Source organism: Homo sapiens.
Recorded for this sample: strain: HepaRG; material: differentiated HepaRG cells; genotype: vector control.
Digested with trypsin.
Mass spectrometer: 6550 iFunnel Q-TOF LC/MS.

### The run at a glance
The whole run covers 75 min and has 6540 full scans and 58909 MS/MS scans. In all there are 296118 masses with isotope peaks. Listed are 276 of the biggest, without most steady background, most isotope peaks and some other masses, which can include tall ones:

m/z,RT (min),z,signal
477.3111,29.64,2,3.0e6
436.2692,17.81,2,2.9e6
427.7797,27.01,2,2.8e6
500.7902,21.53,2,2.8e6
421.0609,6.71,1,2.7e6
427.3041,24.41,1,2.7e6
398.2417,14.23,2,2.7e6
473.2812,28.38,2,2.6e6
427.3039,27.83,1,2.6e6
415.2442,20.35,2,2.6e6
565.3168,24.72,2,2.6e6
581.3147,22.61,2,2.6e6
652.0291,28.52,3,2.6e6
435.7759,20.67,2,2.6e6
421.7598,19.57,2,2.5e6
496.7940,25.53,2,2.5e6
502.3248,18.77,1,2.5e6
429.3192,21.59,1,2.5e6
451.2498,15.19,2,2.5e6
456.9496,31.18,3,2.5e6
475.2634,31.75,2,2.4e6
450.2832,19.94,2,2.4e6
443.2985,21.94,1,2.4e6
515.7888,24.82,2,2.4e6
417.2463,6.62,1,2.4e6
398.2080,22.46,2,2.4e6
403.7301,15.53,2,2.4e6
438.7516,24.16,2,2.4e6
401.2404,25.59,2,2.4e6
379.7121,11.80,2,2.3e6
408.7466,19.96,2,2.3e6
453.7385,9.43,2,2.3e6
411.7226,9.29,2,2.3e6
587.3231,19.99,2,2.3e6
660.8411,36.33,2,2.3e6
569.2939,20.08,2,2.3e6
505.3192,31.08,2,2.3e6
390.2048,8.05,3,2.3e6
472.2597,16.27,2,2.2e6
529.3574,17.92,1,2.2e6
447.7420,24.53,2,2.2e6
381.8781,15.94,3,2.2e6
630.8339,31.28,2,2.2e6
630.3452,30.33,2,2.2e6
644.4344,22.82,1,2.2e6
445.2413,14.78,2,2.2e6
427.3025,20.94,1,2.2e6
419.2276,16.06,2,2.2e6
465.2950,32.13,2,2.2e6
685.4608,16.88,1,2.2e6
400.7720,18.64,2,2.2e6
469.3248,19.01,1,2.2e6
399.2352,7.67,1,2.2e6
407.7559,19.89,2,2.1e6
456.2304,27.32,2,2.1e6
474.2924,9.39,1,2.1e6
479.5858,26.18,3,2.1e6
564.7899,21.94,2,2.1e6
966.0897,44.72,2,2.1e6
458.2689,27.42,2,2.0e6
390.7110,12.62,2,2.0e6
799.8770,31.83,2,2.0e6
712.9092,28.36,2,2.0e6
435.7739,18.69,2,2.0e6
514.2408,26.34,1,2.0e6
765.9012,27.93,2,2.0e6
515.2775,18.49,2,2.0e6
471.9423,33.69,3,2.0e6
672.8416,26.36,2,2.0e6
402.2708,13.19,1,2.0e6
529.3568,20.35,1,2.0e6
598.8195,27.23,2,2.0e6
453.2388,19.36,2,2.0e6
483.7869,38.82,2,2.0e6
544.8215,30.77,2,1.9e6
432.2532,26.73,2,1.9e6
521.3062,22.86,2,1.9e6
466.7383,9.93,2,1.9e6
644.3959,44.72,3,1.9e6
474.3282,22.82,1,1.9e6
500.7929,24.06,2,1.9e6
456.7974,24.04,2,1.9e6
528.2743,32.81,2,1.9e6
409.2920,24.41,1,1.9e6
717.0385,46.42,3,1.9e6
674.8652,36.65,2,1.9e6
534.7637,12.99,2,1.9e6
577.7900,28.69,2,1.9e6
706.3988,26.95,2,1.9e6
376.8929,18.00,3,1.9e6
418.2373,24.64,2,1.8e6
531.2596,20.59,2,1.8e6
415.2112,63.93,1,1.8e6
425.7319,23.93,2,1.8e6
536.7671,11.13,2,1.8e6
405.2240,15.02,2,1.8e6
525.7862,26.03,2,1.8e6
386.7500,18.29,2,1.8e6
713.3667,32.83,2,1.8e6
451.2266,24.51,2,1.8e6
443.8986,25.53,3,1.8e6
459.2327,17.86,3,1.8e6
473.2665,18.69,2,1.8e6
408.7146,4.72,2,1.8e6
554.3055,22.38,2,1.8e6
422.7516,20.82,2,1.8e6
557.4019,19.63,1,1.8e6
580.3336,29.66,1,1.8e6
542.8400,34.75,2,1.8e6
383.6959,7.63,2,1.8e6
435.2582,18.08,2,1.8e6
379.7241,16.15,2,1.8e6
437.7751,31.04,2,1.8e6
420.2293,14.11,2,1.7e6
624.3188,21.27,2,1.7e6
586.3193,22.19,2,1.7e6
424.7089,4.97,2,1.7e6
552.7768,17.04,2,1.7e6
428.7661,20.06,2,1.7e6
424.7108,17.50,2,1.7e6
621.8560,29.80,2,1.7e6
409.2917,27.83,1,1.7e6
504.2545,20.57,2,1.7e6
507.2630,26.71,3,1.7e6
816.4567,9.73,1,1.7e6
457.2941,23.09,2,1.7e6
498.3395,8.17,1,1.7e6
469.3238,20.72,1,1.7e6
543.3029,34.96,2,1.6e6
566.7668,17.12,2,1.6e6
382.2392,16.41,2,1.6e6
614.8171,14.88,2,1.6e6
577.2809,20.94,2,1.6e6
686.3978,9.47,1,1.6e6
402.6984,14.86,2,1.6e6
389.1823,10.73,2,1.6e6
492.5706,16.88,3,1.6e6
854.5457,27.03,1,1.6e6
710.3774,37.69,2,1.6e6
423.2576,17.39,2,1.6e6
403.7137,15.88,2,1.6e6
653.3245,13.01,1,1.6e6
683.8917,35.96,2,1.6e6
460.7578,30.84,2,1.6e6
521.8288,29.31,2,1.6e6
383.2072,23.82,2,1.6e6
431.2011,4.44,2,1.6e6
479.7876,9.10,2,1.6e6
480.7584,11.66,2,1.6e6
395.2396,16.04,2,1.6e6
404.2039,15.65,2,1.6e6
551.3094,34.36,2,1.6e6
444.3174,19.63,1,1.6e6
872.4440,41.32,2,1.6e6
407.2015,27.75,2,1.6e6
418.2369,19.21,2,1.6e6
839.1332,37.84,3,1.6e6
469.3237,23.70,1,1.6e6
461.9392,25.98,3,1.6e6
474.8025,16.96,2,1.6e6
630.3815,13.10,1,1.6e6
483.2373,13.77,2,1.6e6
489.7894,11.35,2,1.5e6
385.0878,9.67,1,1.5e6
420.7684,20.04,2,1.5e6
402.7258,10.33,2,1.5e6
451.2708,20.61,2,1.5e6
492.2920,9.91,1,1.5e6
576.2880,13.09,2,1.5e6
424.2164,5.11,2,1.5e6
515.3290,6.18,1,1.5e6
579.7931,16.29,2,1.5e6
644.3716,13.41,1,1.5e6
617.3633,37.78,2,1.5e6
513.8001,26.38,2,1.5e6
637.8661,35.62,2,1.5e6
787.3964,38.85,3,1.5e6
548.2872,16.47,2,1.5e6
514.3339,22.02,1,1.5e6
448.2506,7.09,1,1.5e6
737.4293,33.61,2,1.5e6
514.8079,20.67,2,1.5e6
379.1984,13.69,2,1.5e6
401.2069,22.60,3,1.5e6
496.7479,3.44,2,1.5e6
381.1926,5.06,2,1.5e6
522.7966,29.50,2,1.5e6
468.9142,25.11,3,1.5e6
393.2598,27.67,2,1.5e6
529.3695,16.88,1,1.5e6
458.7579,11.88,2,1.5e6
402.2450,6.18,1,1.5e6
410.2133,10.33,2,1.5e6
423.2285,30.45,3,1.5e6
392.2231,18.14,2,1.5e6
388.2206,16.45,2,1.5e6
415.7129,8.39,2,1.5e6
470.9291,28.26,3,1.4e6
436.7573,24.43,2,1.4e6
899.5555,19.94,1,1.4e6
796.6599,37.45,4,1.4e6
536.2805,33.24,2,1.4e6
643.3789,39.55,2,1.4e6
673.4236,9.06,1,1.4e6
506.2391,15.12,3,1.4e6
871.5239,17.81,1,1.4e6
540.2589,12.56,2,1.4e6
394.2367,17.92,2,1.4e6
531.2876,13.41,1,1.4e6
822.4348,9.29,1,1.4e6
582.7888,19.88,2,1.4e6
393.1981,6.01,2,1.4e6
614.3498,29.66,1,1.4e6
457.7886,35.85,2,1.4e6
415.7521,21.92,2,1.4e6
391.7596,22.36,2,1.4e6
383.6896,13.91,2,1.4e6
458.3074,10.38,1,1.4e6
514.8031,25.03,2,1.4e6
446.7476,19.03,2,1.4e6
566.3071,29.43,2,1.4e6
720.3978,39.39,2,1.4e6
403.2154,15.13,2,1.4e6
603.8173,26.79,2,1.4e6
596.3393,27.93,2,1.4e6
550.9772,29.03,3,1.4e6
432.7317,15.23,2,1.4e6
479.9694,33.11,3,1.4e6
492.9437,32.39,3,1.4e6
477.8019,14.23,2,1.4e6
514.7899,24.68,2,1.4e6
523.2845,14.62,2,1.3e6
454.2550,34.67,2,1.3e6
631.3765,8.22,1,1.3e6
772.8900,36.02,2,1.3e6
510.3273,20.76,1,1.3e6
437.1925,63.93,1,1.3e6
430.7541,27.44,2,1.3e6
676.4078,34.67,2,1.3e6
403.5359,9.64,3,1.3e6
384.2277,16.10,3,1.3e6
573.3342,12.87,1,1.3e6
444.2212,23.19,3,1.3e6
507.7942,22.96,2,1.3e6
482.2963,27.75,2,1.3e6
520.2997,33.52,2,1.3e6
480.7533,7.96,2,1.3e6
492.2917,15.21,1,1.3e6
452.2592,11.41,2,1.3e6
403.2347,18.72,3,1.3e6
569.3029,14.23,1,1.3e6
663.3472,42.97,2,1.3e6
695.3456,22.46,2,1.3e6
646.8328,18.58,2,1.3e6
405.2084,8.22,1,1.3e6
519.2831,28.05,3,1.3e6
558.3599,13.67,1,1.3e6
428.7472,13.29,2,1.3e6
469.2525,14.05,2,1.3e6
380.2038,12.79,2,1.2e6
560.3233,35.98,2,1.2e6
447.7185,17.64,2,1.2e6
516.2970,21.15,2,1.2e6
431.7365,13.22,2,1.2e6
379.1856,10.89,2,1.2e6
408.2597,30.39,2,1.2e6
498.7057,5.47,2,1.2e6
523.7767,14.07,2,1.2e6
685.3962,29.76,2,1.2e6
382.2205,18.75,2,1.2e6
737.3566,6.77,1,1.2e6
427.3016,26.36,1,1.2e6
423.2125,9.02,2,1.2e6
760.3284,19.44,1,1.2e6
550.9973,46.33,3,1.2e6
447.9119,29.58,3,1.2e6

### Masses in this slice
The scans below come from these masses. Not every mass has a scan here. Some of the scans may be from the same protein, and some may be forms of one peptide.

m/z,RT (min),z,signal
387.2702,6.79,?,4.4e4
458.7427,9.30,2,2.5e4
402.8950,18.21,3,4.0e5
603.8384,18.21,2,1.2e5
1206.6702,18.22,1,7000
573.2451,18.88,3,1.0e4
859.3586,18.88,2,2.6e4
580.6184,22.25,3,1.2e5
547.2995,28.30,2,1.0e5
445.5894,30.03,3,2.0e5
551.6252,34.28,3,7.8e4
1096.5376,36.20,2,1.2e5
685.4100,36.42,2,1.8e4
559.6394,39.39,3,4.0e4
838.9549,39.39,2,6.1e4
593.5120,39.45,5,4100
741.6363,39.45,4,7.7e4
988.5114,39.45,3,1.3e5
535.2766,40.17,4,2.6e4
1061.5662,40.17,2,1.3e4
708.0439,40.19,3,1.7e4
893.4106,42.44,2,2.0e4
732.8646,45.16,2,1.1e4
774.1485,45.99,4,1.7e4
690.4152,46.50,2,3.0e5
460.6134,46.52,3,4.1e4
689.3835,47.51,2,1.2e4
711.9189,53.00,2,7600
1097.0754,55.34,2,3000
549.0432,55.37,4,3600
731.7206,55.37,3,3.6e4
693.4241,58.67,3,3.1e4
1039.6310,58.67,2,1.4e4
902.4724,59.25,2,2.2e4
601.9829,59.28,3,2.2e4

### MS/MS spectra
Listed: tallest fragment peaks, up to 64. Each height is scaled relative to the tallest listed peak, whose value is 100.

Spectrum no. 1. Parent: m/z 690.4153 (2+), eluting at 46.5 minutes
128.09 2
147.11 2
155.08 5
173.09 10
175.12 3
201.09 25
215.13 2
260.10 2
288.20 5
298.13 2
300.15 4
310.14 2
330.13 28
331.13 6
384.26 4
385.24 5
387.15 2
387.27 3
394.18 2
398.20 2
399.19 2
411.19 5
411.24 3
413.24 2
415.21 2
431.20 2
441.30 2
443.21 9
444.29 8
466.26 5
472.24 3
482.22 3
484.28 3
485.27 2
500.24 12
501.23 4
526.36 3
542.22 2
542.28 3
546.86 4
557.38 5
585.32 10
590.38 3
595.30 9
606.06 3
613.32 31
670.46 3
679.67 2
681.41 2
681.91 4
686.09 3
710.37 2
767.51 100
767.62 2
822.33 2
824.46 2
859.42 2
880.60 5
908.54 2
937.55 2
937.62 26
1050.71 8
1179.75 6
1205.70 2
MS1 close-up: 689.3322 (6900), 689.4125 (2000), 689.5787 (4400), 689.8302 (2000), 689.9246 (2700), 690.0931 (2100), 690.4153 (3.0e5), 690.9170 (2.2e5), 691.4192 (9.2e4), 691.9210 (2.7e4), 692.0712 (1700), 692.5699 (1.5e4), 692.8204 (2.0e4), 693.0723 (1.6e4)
Labelled peaks: 175.12 y1 | 288.20 y2 | 387.27 y3 | 444.29 y4 | 557.38 y5 | 670.46 y6 | 767.51 y7 | 384.26 y7²⁺ | 880.60 y8 | 937.62 y9 | 1050.71 y10 | 1179.75 y11 | 590.38 y11²⁺ | 201.09 b2 | 330.13 b3 | 443.21 b4 | 500.24 b5 | 613.32 b6 | 710.37 b7 | 1205.70 b12 | 482.22 b5-H2O | 595.30 b6-H2O | 173.09 a2 | 472.24 a5 | 585.32 a6 | 681.41 precursor-H2O²⁺ | 300.15 int(ELG) | 413.24 int(ELGL)
Call: AEELGLPILGVLR
Est. probability: 0.99
From: 3-ketoacyl-CoA thiolase, peroxisomal (ACAA1, P09110)

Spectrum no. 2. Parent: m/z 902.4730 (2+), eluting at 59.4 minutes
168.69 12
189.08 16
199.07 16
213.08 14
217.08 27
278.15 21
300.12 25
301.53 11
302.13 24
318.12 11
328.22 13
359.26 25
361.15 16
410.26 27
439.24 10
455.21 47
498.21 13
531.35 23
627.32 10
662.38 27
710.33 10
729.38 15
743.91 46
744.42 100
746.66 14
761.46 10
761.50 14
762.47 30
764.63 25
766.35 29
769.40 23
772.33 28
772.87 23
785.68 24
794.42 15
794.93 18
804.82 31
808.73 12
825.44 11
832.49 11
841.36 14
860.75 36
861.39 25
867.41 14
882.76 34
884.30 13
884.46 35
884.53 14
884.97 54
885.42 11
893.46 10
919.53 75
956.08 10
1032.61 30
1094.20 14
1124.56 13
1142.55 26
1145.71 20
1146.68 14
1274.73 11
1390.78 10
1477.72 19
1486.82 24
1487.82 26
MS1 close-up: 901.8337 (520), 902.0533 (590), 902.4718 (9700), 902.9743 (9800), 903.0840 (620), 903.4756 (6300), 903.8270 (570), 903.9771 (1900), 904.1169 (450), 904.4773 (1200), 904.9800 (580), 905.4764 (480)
Labelled peaks: 359.26 y3 | 531.35 y5 | 662.38 y6 | 761.46 y7 | 832.49 y8 | 919.53 y9 | 1032.61 y10 | 1145.71 y11 | 1274.73 y12 | 1486.82 y14 | 743.91 y14²⁺ | 217.08 b2 | 318.12 b3 | 772.33 b7 | 885.42 b8 | 1142.55 b11 | 199.07 b2-H2O | 300.12 b3-H2O | 867.41 b8-H2O | 1124.56 b11-H2O | 189.08 a2 | 893.46 precursor-H2O²⁺ | 455.21 int(PDEL) | 1487.82 y14 M+1
Call: DTTPDELLSAVMTAVLK
Est. probability: 0.99
From: 3-ketoacyl-CoA thiolase, peroxisomal (ACAA1, P09110)

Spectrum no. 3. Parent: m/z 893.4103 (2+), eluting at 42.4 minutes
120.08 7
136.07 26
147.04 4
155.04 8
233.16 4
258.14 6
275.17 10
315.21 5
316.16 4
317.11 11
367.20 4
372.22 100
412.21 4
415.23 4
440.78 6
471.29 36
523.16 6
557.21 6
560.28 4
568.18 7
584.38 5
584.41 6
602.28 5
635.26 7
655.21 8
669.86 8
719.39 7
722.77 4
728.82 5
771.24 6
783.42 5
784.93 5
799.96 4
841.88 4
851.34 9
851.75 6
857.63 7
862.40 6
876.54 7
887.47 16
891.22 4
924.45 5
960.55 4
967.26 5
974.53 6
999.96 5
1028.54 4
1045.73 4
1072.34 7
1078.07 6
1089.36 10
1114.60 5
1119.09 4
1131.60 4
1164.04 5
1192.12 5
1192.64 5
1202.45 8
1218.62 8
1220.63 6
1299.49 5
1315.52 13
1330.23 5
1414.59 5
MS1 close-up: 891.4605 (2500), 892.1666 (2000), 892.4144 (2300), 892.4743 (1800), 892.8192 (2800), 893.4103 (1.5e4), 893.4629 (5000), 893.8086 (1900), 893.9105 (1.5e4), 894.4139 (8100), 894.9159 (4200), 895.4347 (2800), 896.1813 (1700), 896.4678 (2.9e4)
Labelled peaks: 275.17 y2 | 372.22 y3 | 471.29 y4 | 584.38 y5 | 1131.60 y10 | 1218.62 y11 | 568.18 b4 | 655.21 b5 | 1089.36 b9 | 1202.45 b10 | 1315.52 b11 | 1414.59 b12 | 258.14 y2-NH3 | 1114.60 y10-NH3 | 1072.34 b9-NH3 | 120.08 imm. F | 136.07 imm. Y
Call: C[Carbamidomethyl]FYN[Ammonia-loss]SDGDFLIVPQK
Est. probability: 0.70
From: Homogentisate 1,2-dioxygenase (HGD, Q93099), if the peptide is right

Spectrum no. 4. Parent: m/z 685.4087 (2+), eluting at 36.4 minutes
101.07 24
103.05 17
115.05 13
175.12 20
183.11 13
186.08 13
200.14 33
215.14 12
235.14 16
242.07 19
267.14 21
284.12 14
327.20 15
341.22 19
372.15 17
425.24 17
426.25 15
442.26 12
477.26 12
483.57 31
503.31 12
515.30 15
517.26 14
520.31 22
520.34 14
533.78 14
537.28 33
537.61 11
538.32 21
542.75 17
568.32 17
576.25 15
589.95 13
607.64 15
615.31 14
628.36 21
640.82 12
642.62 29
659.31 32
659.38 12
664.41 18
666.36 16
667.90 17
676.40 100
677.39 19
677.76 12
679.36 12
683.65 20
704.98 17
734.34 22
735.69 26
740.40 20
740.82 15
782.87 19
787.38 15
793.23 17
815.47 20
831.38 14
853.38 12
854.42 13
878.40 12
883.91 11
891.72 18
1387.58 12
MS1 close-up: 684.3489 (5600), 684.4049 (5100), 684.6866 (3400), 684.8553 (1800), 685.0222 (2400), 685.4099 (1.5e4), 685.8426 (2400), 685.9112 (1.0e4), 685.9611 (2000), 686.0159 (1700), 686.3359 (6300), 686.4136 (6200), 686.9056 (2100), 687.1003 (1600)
Labelled peaks: none made
Call: no peptide assigned

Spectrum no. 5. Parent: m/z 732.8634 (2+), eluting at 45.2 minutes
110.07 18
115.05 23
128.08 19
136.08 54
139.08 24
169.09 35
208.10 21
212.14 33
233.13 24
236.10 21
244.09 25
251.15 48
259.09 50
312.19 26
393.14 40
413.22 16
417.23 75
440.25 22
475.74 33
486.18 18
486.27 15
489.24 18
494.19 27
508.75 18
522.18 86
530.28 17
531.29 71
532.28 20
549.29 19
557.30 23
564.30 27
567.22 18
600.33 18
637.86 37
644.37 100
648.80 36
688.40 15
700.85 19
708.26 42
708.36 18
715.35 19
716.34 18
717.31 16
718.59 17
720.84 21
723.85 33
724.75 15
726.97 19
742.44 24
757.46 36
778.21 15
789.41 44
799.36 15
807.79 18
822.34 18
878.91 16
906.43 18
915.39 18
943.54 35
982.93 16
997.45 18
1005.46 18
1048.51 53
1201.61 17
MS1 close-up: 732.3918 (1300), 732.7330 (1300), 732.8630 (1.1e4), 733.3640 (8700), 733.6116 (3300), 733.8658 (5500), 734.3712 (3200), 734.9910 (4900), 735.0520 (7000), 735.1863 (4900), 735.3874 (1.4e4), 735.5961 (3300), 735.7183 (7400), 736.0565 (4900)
Labelled peaks: 531.29 y4 | 644.37 y5 | 757.46 y6 | 943.54 y7 | 1201.61 y9 | 393.14 b3 | 522.18 b4 | 708.26 b5 | 236.10 a2 | 494.19 a4 | 723.85 precursor-H2O²⁺ | 136.08 imm. Y
Call: [Carbamyl]-GYEEWLLNEIR
Est. probability: 0.90
From: Alpha-actinin-4 (ACTN4, O43707) (or a close relative)

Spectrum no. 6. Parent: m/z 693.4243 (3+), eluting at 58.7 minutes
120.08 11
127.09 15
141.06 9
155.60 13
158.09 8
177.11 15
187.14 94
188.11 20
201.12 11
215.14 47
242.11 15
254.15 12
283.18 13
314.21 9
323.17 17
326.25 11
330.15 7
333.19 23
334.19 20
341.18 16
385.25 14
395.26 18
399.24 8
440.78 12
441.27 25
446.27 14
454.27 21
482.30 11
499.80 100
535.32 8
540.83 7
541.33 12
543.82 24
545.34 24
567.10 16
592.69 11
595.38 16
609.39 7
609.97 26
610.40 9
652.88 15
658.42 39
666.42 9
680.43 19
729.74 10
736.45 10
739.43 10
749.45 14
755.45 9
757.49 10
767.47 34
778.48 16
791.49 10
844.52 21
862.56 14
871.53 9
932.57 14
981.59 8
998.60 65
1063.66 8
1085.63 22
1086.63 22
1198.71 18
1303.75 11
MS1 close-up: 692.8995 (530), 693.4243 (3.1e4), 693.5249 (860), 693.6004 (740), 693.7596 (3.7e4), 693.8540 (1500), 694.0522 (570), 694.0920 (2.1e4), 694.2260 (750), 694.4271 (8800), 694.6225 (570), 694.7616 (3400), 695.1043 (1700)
Labelled peaks: 333.19 y3 | 446.27 y4 | 545.34 y5 | 658.42 y6 | 757.49 y7 | 844.52 y8 | 998.60 y10 | 499.80 y10²⁺ | 1085.63 y11 | 1198.71 y12 | 932.57 y19²⁺ | 215.14 b2 | 609.39 b6 | 680.43 b7 | 767.47 b8 | 158.09 y1-NH3 | 981.59 y10-NH3 | 749.45 b8-H2O | 862.56 b9-H2O | 1303.75 b14-H2O | 187.14 a2 | 201.12 int(SL) | 242.11 int(SPG) | 314.21 int(SLL) | 326.25 int(LVL) | 341.18 int(PGSV) | 454.27 int(PGSVL) | 482.30 int(PLLAS) | 595.38 int(PLLASL) | 1086.63 y11 M+1
Call: TLAPLLASLLSPGSVLVLSAR
Est. probability: 0.99
From: Sepiapterin reductase (SPR, P35270)

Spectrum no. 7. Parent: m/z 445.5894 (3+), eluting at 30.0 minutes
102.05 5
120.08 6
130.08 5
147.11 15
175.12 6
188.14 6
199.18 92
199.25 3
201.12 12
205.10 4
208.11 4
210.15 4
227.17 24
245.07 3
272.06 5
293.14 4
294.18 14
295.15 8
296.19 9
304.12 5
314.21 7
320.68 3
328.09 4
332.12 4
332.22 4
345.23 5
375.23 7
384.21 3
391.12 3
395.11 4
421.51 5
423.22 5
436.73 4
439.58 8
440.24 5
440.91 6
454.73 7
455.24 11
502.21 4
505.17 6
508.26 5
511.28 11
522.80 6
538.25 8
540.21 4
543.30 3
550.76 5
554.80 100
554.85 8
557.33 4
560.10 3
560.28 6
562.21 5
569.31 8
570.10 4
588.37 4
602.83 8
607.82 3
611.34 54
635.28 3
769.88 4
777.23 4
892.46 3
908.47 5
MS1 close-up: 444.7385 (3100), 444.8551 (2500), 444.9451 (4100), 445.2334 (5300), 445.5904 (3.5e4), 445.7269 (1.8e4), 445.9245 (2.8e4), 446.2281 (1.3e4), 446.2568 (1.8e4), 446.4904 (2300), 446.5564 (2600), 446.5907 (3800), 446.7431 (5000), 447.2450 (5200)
Labelled peaks: 147.11 y1 | 294.18 y2 | 423.22 y3 | 538.25 y4 | 908.47 y7 | 454.73 y7²⁺ | 511.28 y8²⁺ | 554.80 y9²⁺ | 611.34 y10²⁺ | 227.17 b2 | 314.21 b3 | 130.08 y1-NH3 | 296.19 b3-H2O | 199.18 a2 | 439.58 precursor-H2O³⁺ | 201.12 int(LS) | 502.21 int(EKDE) | 102.05 imm. E | 120.08 imm. F
Call: LLSLLEKDEFK
Est. probability: 0.99
From: Sepiapterin reductase (SPR, P35270)

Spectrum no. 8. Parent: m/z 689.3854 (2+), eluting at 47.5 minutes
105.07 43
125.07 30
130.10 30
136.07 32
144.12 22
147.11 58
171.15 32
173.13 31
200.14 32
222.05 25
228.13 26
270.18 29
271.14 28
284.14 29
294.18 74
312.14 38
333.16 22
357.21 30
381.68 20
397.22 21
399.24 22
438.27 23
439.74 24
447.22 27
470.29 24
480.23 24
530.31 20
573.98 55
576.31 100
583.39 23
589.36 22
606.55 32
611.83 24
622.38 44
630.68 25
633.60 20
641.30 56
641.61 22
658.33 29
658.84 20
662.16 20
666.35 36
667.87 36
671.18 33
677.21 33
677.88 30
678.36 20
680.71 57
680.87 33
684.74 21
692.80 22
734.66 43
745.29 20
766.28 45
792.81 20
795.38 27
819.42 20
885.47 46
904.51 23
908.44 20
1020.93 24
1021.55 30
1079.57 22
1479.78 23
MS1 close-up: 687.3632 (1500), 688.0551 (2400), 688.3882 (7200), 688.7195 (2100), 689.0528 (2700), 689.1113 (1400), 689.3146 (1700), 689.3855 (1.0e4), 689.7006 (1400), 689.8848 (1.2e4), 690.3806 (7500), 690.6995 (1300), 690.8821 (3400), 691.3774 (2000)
Relative to scan 7, the neutral mass is about 43.01 Da heavier. The peaks in common include scan 7's y1 and y2. Moved by the same mass: that scan's b2 to 270.18, b3 to 357.21.
Labelled peaks: 147.11 y1 | 294.18 y2 | 666.35 y5 | 795.38 y6 | 1021.55 y8 | 270.18 b2 | 357.21 b3 | 470.29 b4 | 583.39 b5 | 680.87 precursor-NH3²⁺
Call: [Carbamyl]-LLSLLEKDEFK
Est. probability: 0.80
From: Sepiapterin reductase (SPR, P35270), if the peptide is right

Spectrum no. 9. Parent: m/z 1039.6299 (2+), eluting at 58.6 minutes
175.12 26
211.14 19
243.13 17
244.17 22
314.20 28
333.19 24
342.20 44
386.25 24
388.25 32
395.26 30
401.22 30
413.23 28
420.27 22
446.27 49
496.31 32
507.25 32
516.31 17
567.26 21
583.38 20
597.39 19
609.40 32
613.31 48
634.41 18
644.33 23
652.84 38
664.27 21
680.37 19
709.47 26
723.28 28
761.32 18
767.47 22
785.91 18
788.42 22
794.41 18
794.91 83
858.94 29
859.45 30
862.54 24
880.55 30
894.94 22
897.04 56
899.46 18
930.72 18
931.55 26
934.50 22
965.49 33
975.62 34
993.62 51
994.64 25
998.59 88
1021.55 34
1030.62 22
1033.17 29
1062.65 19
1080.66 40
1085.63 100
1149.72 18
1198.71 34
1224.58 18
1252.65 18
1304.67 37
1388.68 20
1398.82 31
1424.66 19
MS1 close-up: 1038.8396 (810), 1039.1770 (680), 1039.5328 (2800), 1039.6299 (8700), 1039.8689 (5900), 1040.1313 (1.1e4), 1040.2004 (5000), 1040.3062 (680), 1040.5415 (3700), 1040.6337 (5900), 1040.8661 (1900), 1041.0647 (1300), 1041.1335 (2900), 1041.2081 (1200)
The same neutral mass as scan 6, at another charge and at about the same time. Recurring here: that scan's b6, b8, y3, y4, y10, y11 and y12.
Labelled peaks: 175.12 y1 | 333.19 y3 | 446.27 y4 | 998.59 y10 | 1085.63 y11 | 1198.71 y12 | 1398.82 y14 | 897.04 y18²⁺ | 496.31 b5 | 609.40 b6 | 767.47 b8 | 880.55 b9 | 993.62 b10 | 1080.66 b11 | 862.54 b9-H2O | 975.62 b10-H2O | 1062.65 b11-H2O | 1030.62 precursor-H2O²⁺ | 314.20 int(SLL)
Call: TLAPLLASLLSPGSVLVLSAR
Est. probability: 0.99
From: Sepiapterin reductase (SPR, P35270)

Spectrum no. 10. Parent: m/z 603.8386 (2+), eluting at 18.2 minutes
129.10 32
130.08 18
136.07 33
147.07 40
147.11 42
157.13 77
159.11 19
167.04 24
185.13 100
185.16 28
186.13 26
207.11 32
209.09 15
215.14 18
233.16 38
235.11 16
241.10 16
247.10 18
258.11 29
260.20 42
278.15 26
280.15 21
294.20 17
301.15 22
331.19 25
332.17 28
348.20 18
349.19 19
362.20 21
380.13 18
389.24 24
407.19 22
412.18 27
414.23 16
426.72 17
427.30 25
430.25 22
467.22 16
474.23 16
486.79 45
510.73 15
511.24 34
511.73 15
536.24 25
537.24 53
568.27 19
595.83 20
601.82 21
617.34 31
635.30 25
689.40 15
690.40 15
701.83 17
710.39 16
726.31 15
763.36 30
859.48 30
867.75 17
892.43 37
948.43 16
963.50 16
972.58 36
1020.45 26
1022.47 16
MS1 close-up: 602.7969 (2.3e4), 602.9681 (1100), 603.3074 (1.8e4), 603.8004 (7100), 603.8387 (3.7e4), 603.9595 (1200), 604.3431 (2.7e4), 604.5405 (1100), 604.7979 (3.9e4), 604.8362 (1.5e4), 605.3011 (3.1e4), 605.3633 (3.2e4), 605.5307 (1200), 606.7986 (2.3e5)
Labelled peaks: 147.11 y1 | 260.20 y2 | 389.24 y3 | 617.34 y5 | 859.48 y7 | 430.25 y7²⁺ | 972.58 y8 | 486.79 y8²⁺ | 348.20 b3 | 689.40 b6 | 129.10 y1-H2O | 207.11 a2 | 136.07 imm. Y
Call: AYINKVEELK
Est. probability: 0.99
From: Acyl-CoA-binding protein (DBI, P07108)
Likely also present: ALEQQVEEMK/2 at m/z 602.80, with 185.13 b2 | 278.15 y2 | 407.19 y3 | 536.24 y4 | 635.30 y5 | 763.36 y6

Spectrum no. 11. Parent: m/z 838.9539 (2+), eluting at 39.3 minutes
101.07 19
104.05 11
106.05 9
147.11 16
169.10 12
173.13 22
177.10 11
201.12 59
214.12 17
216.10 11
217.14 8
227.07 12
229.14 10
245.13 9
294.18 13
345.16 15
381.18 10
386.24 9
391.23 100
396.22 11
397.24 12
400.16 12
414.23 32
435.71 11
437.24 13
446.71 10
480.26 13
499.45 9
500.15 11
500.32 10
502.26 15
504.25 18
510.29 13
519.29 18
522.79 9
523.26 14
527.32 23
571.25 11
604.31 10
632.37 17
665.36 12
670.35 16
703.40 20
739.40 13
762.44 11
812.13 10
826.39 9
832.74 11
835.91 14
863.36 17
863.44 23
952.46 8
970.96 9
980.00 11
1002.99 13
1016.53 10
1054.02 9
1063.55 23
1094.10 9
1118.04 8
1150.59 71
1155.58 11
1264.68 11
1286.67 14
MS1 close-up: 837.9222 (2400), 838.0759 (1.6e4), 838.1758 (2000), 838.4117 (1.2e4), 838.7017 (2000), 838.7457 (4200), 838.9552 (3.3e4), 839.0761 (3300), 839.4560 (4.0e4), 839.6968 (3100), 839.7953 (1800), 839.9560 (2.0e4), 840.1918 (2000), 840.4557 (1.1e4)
Labelled peaks: 147.11 y1 | 294.18 y2 | 391.23 y3 | 519.29 y4 | 632.37 y5 | 703.40 y6 | 863.44 y7 | 1063.55 y9 | 1150.59 y10 | 201.12 b2 | 414.23 b4 | 527.32 b5 | 1286.67 b12 | 502.26 y4-NH3 | 480.26 y8-NH3²⁺ | 396.22 b4-H2O | 510.29 b5-NH3 | 173.13 a2 | 386.24 a4 | 214.12 int(VN) | 245.13 int(PF) | 345.16 int(LC[Carbamidomethyl]A) | 101.07 imm. Q
Call: TVVNISSLC[Carbamidomethyl]ALQPFK
Est. probability: 0.99
From: Sepiapterin reductase (SPR, P35270)

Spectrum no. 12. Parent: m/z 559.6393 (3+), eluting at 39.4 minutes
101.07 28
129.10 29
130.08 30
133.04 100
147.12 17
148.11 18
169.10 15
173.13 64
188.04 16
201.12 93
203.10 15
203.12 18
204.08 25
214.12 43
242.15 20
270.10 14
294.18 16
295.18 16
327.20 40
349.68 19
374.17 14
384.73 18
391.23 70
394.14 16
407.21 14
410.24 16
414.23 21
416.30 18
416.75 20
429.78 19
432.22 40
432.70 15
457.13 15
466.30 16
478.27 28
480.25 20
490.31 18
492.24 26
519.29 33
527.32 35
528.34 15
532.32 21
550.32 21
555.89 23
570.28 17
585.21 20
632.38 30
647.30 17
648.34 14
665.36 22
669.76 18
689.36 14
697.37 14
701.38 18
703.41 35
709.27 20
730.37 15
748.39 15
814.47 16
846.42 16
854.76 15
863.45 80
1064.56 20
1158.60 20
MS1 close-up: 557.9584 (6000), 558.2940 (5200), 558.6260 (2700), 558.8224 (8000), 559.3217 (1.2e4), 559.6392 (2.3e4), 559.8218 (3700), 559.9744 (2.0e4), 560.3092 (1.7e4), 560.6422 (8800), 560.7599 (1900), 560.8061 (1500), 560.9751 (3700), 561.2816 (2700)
The same neutral mass as scan 11, in a different charge state and at about the same time. Shared peaks include scan 11's b4, b5, y2, y3, y4, y5, y6 and y7.
Labelled peaks: 294.18 y2 | 391.23 y3 | 519.29 y4 | 632.38 y5 | 703.41 y6 | 863.45 y7 | 432.22 y7²⁺ | 689.36 y12²⁺ | 201.12 b2 | 414.23 b4 | 527.32 b5 | 701.38 b7 | 814.47 b8 | 1158.60 b11 | 130.08 y1-NH3 | 846.42 y7-NH3 | 480.25 y8-NH3²⁺ | 173.13 a2 | 214.12 int(VN) | 327.20 int(VNI) | 410.24 int(ALQP) | 101.07 imm. Q | 133.04 imm. C(cam)
Call: TVVNISSLC[Carbamidomethyl]ALQPFK
Est. probability: 0.99
From: Sepiapterin reductase (SPR, P35270)

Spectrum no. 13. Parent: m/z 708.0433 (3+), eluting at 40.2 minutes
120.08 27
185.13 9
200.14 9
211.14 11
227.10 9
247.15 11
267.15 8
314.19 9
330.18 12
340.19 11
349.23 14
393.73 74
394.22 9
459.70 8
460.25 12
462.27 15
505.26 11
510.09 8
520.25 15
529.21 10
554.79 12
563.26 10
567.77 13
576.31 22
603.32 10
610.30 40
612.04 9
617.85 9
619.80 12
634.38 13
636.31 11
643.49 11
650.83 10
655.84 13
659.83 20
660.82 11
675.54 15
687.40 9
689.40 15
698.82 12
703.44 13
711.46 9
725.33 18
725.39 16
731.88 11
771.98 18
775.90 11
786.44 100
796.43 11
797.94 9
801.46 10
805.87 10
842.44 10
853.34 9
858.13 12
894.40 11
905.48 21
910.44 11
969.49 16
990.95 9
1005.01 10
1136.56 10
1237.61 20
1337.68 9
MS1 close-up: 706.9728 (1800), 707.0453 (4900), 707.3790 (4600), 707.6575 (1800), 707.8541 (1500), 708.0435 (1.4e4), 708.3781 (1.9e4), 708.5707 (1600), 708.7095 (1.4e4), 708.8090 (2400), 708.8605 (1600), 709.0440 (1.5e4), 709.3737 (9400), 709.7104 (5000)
Labelled peaks: 576.31 y5 | 689.40 y6 | 786.44 y7 | 393.73 y7²⁺ | 731.88 y13²⁺ | 905.48 y16²⁺ | 969.49 y17²⁺ | 1005.01 y18²⁺ | 185.13 b2 | 460.25 b4 | 1136.56 b10 | 1237.61 b11 | 120.08 imm. F
Call: IAQFLSDIPETVPLSTVNR, carrying a sodium ion in place of a proton (+21.982 Da) at an undetermined site
Est. probability: 0.90
From: 3-ketoacyl-CoA thiolase, peroxisomal (ACAA1, P09110)

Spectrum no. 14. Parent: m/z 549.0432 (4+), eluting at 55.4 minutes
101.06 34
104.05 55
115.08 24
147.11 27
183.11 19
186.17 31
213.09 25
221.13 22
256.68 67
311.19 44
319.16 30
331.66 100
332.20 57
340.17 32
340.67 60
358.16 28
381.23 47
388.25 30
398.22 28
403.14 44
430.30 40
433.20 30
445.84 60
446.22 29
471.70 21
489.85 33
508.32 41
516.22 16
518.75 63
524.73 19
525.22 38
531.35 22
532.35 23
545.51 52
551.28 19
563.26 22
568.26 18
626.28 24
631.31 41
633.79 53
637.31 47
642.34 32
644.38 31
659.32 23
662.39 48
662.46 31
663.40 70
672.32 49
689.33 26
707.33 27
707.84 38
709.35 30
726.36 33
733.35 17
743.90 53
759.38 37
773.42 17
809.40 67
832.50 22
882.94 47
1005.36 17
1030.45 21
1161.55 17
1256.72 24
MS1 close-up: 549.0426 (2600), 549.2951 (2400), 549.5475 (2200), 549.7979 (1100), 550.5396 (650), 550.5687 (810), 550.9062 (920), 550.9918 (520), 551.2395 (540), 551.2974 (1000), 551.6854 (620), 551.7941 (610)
Compared with scan 2, this peptide measures about 389.21 Da heavier. The peaks in common include scan 2's y5, y6, y8 and y14²⁺. Shifted by that mass: that scan's b3 to 707.33 (b7 here), b7 to 1161.55 (b11 here).
Labelled peaks: 430.30 y4 | 531.35 y5 | 662.39 y6 | 381.23 y7²⁺ | 832.50 y8 | 743.90 y14²⁺ | 707.33 b7 | 524.73 b10²⁺ | 1161.55 b11 | 644.38 y6-H2O | 1256.72 y12-H2O | 689.33 b7-H2O | 1030.45 b10-H2O | 516.22 b10-NH3²⁺ | 672.32 b13-H2O²⁺ | 707.84 b14-H2O²⁺ | 358.16 int(DEL) | 446.22 int(KDTT) | 104.05 imm. M
Call: GGFKDTTPDELLSAVMTAVLK
Est. probability: 0.90
From: 3-ketoacyl-CoA thiolase, peroxisomal (ACAA1, P09110)

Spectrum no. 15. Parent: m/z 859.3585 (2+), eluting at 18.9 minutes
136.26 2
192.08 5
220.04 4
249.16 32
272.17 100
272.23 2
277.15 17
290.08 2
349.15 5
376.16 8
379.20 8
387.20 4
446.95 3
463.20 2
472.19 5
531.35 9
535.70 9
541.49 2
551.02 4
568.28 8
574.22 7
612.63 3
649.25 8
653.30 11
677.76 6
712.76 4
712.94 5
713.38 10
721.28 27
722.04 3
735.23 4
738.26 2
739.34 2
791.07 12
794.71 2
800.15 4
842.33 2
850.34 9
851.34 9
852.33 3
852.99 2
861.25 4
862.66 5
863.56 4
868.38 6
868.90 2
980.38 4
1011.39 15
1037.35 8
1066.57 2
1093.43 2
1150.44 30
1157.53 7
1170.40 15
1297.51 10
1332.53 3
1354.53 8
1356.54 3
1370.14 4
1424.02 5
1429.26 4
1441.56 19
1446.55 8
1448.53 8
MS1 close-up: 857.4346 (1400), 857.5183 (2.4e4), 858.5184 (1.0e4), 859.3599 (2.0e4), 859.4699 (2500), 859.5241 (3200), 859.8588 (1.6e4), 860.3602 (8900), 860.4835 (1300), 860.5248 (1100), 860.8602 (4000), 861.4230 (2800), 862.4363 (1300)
Labelled peaks: 272.17 y2 | 387.20 y3 | 850.34 y7 | 1093.43 y9 | 1150.44 y10 | 1297.51 y11 | 649.25 y11²⁺ | 1354.53 y12 | 677.76 y12²⁺ | 1441.56 y13 | 721.28 y13²⁺ | 277.15 b2 | 568.28 b5 | 739.34 b7 | 868.38 b8 | 1446.55 b13 | 712.76 y13-NH3²⁺ | 1011.39 b9-NH3 | 249.16 a2 | 349.15 int(SGFG) | 851.34 y7 M+1
Call: YISGFGNEC[Carbamidomethyl]SSEDPR
Est. probability: 0.99
From: Homogentisate 1,2-dioxygenase (HGD, Q93099)

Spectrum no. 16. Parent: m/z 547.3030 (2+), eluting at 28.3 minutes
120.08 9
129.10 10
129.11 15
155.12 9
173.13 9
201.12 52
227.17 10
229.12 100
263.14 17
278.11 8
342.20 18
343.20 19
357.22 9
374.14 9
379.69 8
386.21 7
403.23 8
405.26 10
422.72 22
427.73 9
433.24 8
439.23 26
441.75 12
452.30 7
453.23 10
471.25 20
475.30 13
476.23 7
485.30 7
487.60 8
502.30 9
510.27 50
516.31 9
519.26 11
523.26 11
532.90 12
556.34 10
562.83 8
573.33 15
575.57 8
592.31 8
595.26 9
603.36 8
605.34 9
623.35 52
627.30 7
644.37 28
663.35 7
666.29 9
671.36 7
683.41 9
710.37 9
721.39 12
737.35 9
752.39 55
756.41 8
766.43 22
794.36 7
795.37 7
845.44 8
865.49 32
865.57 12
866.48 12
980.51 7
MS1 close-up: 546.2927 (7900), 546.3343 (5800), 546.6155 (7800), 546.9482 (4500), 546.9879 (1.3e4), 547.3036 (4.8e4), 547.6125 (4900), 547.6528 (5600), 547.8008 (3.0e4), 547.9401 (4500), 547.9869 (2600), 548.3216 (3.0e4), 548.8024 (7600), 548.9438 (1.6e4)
Labelled peaks: 752.39 y6 | 865.49 y7 | 433.24 y7²⁺ | 229.12 b2 | 342.20 b3 | 721.39 b6 | 129.10 y1-H2O | 201.12 a2
Call: VELHKNPEK
Est. probability: 0.80
From: KIF-binding protein (KIFBP, Q96EK5), if the peptide is right

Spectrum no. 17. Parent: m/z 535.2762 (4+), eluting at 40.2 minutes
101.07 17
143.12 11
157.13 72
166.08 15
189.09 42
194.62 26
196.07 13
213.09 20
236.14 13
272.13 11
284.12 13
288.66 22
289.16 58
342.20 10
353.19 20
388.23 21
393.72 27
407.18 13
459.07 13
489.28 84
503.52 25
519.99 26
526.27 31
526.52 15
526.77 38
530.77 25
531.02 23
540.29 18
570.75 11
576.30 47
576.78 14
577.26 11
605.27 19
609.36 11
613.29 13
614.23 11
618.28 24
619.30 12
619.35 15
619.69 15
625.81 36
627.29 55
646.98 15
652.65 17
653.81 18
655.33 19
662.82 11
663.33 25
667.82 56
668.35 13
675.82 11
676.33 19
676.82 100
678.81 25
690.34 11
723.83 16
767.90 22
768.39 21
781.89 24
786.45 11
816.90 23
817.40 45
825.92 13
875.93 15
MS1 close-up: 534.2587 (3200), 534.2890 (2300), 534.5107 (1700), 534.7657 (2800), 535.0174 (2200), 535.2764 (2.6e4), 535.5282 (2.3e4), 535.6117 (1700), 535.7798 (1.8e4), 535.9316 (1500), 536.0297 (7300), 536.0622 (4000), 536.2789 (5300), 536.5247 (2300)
Labelled peaks: 289.16 y2 | 388.23 y3 | 194.62 y3²⁺ | 489.28 y4 | 576.30 y5 | 288.66 y5²⁺ | 786.45 y7 | 393.72 y7²⁺ | 625.81 y11²⁺ | 272.13 y2-NH3 | 236.14 y4-H2O²⁺ | 157.13 a2 | 530.77 precursor-H2O⁴⁺ | 531.02 precursor-NH3⁴⁺ | 101.07 imm. Q
Call: IAQFLSDIPETVPLSTVNR plus a potassium ion in place of a proton (+37.956 Da), site not determined
Est. probability: 0.40
From: 3-ketoacyl-CoA thiolase, peroxisomal (ACAA1, P09110), if the peptide is right

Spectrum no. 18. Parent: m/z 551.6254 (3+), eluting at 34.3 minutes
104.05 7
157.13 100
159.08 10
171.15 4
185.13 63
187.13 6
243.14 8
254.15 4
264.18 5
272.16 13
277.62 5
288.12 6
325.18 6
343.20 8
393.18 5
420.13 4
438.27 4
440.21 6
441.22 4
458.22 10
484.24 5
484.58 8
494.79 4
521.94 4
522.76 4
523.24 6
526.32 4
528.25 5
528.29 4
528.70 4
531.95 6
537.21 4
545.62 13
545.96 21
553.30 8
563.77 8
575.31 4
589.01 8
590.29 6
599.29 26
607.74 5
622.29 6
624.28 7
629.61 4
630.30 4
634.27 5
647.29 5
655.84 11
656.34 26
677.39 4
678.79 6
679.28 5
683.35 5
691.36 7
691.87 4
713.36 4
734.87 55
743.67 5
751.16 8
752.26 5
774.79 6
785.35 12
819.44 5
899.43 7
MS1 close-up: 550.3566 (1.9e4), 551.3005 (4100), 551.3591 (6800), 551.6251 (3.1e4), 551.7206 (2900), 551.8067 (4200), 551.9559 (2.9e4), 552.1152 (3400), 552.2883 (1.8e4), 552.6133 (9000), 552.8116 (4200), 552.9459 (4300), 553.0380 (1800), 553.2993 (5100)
Labelled peaks: 441.22 y3 | 785.35 y6 | 393.18 y6²⁺ | 563.77 y9²⁺ | 599.29 y10²⁺ | 655.84 y11²⁺ | 691.36 y12²⁺ | 734.87 y13²⁺ | 185.13 b2 | 272.16 b3 | 343.20 b4 | 590.29 y10-H2O²⁺ | 254.15 b3-H2O | 325.18 b4-H2O | 438.27 b5-H2O | 157.13 a2 | 545.62 precursor-H2O³⁺ | 458.22 int(LTNE) | 545.96 precursor-H2O³⁺ M+1
Call: ALSAIADLLTNEHER
Est. probability: 0.99
From: Catenin delta-1 (CTNND1, O60716)

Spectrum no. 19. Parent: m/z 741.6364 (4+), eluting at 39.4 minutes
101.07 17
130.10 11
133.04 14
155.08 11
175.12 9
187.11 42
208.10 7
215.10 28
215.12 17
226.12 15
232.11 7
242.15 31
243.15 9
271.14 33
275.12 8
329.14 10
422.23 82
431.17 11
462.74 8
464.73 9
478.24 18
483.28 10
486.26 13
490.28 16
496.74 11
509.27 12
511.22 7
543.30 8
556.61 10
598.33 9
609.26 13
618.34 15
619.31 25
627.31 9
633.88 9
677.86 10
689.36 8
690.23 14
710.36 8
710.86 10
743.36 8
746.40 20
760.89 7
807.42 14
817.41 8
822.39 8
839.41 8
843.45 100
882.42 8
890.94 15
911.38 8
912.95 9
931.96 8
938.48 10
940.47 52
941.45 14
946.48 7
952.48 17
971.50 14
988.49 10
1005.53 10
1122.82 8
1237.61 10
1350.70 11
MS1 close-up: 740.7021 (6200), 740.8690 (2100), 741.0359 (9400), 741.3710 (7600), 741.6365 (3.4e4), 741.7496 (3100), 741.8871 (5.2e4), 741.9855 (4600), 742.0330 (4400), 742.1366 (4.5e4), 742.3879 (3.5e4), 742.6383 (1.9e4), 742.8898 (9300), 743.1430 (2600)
Labelled peaks: 175.12 y1 | 490.28 y4 | 618.34 y6 | 689.36 y7 | 746.40 y8 | 843.45 y9 | 422.23 y9²⁺ | 971.50 y10 | 486.26 y10²⁺ | 677.86 y14²⁺ | 807.42 y16²⁺ | 215.10 b2 | 329.14 b3 | 598.33 b5 | 952.48 b8 | 1237.61 b11 | 619.31 b11²⁺ | 1350.70 b12 | 890.94 b16²⁺ | 940.47 b17²⁺ | 912.95 y18-NH3²⁺ | 941.45 y19-NH3²⁺ | 882.42 b16-NH3²⁺ | 931.96 b17-NH3²⁺ | 988.49 b18-NH3²⁺ | 187.11 a2 | 155.08 int(PG) | 226.12 int(QP) | 242.15 int(QL) | 271.14 int(VGN) | 101.07 imm. Q
Call: DVNLRPEQLGDIC[Carbamidomethyl]VGNVLQPGAGAIMAR
Est. probability: 0.99
From: 3-ketoacyl-CoA thiolase, peroxisomal (ACAA1, P09110)

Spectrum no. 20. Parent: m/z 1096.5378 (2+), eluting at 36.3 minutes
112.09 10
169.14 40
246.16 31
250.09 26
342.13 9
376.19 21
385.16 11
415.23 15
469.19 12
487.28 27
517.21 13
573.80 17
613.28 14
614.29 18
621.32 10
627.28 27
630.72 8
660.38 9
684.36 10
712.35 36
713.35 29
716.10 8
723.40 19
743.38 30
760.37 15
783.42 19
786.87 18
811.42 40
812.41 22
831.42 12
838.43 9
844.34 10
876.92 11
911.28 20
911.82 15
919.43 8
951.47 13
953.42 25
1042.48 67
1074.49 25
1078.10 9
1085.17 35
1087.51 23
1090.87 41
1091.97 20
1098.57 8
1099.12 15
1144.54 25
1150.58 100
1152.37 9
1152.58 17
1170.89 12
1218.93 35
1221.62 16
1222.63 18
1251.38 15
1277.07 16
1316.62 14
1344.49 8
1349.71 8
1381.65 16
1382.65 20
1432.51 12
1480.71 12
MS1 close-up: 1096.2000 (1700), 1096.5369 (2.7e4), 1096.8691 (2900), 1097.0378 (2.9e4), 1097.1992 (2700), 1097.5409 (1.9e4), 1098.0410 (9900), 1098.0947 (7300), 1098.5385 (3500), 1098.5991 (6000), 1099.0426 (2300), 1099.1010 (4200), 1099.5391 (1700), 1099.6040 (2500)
Labelled peaks: 246.16 y2 | 621.32 y5 | 1150.58 y10 | 1221.62 y11 | 1381.65 y12 | 1480.71 y13 | 613.28 b6 | 712.35 b7 | 811.42 b8 | 1042.48 b10 | 376.19 y3-NH3 | 953.42 b9-H2O | 169.14 a2 | 684.36 a7 | 783.42 a8 | 1087.51 precursor-H2O²⁺ | 112.09 imm. R-NH3 | 1222.63 y11 M+1 | 1382.65 y12 M+1
Call: VPADTEVVC[Carbamidomethyl]APPTAYIDFAR
Est. probability: 0.90
From: Triosephosphate isomerase (TPI1, P60174)

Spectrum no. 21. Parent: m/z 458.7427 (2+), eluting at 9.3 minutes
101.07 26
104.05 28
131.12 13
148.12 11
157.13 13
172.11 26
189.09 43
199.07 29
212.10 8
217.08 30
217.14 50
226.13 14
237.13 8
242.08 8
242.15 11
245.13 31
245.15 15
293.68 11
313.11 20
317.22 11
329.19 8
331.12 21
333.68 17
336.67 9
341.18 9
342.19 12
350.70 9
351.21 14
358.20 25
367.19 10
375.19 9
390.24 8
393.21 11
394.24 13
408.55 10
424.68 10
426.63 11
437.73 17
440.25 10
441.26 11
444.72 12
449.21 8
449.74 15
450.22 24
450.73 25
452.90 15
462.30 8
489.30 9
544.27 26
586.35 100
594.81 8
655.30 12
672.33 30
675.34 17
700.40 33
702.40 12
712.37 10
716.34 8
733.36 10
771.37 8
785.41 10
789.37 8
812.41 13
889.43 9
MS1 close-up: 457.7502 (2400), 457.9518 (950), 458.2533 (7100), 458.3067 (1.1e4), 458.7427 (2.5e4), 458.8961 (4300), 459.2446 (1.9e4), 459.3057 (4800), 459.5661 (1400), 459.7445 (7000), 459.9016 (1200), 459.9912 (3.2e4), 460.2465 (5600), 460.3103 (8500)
Labelled peaks: 317.22 y3 | 489.30 y5 | 586.35 y6 | 293.68 y6²⁺ | 700.40 y7 | 350.70 y7²⁺ | 217.08 b2 | 331.12 b3 | 342.19 y7-NH3²⁺ | 199.07 b2-H2O | 313.11 b3-H2O | 189.09 a2 | 450.22 precursor-NH3²⁺ | 242.15 int(AAV) | 341.18 int(PTAA) | 450.73 precursor-NH3²⁺ M+1
Call: DTNPTAAVK
Est. probability: 0.90
From: Hexokinase HKDC1 (HKDC1, Q2TB90)
Likely also present: MLQADPNK/2 at m/z 458.74, with 245.13 b2 | 358.20 y3 | 544.27 y5 | 672.33 y6 | 785.41 y7

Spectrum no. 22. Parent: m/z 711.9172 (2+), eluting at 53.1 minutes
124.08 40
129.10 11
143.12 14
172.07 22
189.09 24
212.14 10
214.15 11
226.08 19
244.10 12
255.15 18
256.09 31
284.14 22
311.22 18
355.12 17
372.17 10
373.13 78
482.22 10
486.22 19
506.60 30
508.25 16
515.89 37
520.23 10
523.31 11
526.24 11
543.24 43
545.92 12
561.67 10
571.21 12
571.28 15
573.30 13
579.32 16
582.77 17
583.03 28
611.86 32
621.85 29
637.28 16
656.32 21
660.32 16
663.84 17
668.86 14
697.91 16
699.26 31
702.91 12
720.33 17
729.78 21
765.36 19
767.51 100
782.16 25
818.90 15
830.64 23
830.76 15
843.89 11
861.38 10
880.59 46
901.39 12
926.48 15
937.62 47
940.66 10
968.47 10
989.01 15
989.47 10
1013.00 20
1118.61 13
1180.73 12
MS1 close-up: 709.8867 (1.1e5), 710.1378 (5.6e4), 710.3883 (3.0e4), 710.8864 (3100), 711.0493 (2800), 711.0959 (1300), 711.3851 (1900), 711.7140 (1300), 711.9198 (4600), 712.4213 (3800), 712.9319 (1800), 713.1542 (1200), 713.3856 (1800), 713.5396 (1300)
Labelled peaks: 767.51 y7 | 880.59 y8 | 937.62 y9 | 373.13 b3 | 486.22 b4 | 543.24 b5 | 656.32 b6 | 226.08 b2-H2O | 702.91 precursor-H2O²⁺ | 372.17 int(EEL)
Call: [Carbamyl]-AEELGLPILGVLR
Est. probability: 0.40
From: 3-ketoacyl-CoA thiolase, peroxisomal (ACAA1, P09110), if the peptide is right

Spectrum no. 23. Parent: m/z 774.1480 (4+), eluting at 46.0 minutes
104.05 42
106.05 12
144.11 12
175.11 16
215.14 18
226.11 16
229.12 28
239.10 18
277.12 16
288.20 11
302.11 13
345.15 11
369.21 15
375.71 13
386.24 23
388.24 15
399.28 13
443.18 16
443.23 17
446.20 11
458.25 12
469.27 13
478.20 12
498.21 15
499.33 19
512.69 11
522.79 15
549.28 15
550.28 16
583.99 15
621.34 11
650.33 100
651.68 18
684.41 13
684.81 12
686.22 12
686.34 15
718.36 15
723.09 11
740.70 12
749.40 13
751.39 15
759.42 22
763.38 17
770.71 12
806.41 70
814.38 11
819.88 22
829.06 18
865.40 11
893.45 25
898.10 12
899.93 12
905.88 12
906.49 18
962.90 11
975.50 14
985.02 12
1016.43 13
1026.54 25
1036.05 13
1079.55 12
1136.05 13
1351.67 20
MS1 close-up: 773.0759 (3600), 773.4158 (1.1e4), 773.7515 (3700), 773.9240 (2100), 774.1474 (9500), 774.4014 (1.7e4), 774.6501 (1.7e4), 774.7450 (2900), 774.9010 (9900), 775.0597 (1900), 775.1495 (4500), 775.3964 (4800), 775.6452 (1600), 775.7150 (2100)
Labelled peaks: 288.20 y2 | 549.28 y4 | 650.33 y5 | 749.40 y6 | 806.41 y7 | 893.45 y8 | 215.14 b2 | 386.24 b3 | 499.33 b4 | 985.02 b18²⁺ | 763.38 b21³⁺ | 369.21 b3-NH3 | 522.79 b9-H2O²⁺ | 1026.54 b19-H2O²⁺ | 1136.05 b21-NH3²⁺ | 104.05 imm. M
Call: TLK[Carbamyl]LTTPTYGDLNHLVSATMSGVTTC[Carbamidomethyl]LR
Est. probability: 0.30
Alternative assignments: [Carbamyl]-TLKLTTPTYGDLNHLVSATMSGVTTC[Carbamidomethyl]LR (0.05)
Localization is not certain.
From: Tubulin beta-4B chain (TUBB4B, P68371) (or a close relative), if the peptide is right

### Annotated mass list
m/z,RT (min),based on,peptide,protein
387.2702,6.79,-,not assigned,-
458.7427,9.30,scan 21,DTNPTAAVK,HKDC1
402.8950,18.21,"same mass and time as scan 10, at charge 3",AYINKVEELK,DBI
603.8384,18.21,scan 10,AYINKVEELK,DBI
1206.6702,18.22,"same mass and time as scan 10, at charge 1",AYINKVEELK,DBI
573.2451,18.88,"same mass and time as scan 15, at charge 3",YISGFGNEC[Carbamidomethyl]SSEDPR,HGD
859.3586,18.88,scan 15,YISGFGNEC[Carbamidomethyl]SSEDPR,HGD
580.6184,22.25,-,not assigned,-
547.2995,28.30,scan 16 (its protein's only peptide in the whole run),VELHKNPEK (uncertain),"KIFBP, if the peptide is right (rests on one peptide)"
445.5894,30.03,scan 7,LLSLLEKDEFK,SPR
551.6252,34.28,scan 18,ALSAIADLLTNEHER,CTNND1
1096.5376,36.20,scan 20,VPADTEVVC[Carbamidomethyl]APPTAYIDFAR,TPI1
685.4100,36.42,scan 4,not assigned,-
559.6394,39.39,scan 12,TVVNISSLC[Carbamidomethyl]ALQPFK,SPR
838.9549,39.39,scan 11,TVVNISSLC[Carbamidomethyl]ALQPFK,SPR
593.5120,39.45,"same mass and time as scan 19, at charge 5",DVNLRPEQLGDIC[Carbamidomethyl]VGNVLQPGAGAIMAR,ACAA1
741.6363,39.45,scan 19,DVNLRPEQLGDIC[Carbamidomethyl]VGNVLQPGAGAIMAR,ACAA1
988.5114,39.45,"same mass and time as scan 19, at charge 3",DVNLRPEQLGDIC[Carbamidomethyl]VGNVLQPGAGAIMAR,ACAA1
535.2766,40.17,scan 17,IAQFLSDIPETVPLSTVNR + a potassium ion in place of a proton (+37.956 Da) (site open) (only a guess),"ACAA1, if the peptide is right"
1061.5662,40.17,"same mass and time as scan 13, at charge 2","IAQFLSDIPETVPLSTVNR and a sodium ion in place of a proton (+21.982 Da), position not fixed by the fragments",ACAA1
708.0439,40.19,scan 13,IAQFLSDIPETVPLSTVNR + a sodium ion in place of a proton (+21.982 Da) (site open),ACAA1
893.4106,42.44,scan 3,C[Carbamidomethyl]FYN[Ammonia-loss]SDGDFLIVPQK (uncertain),"HGD, if the peptide is right"
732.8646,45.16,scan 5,[Carbamyl]-GYEEWLLNEIR,ACTN4 (or a close relative)
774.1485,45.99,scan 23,TLK[Carbamyl]LTTPTYGDLNHLVSATMSGVTTC[Carbamidomethyl]LR (only a guess),"TUBB4B (or a close relative), if the peptide is right"
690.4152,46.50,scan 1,AEELGLPILGVLR,ACAA1
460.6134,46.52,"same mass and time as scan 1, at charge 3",AEELGLPILGVLR,ACAA1
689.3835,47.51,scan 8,[Carbamyl]-LLSLLEKDEFK (uncertain),"SPR, if the peptide is right"
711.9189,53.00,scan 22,[Carbamyl]-AEELGLPILGVLR (only a guess),"ACAA1, if the peptide is right"
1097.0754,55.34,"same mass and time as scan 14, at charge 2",GGFKDTTPDELLSAVMTAVLK,ACAA1
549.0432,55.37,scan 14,GGFKDTTPDELLSAVMTAVLK,ACAA1
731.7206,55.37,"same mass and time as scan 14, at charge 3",GGFKDTTPDELLSAVMTAVLK,ACAA1
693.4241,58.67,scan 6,TLAPLLASLLSPGSVLVLSAR,SPR
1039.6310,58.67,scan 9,TLAPLLASLLSPGSVLVLSAR,SPR
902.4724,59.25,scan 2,DTTPDELLSAVMTAVLK,ACAA1
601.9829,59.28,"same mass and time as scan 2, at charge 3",DTTPDELLSAVMTAVLK,ACAA1

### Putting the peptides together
- Scans 1, 2, 13, 14 and 19: 5 peptides of 3-ketoacyl-CoA thiolase, peroxisomal (ACAA1, P09110). These scans cover residues 54-121 and 293-305 of its 424 residues. Scans 17 and 22 may belong here too.
- Scans 6, 7, 9, 11 and 12: 3 peptides of Sepiapterin reductase (SPR, P35270). These scans cover residues 22-42, 151-165 and 241-251 of its 261 residues. Scan 8 may belong here too.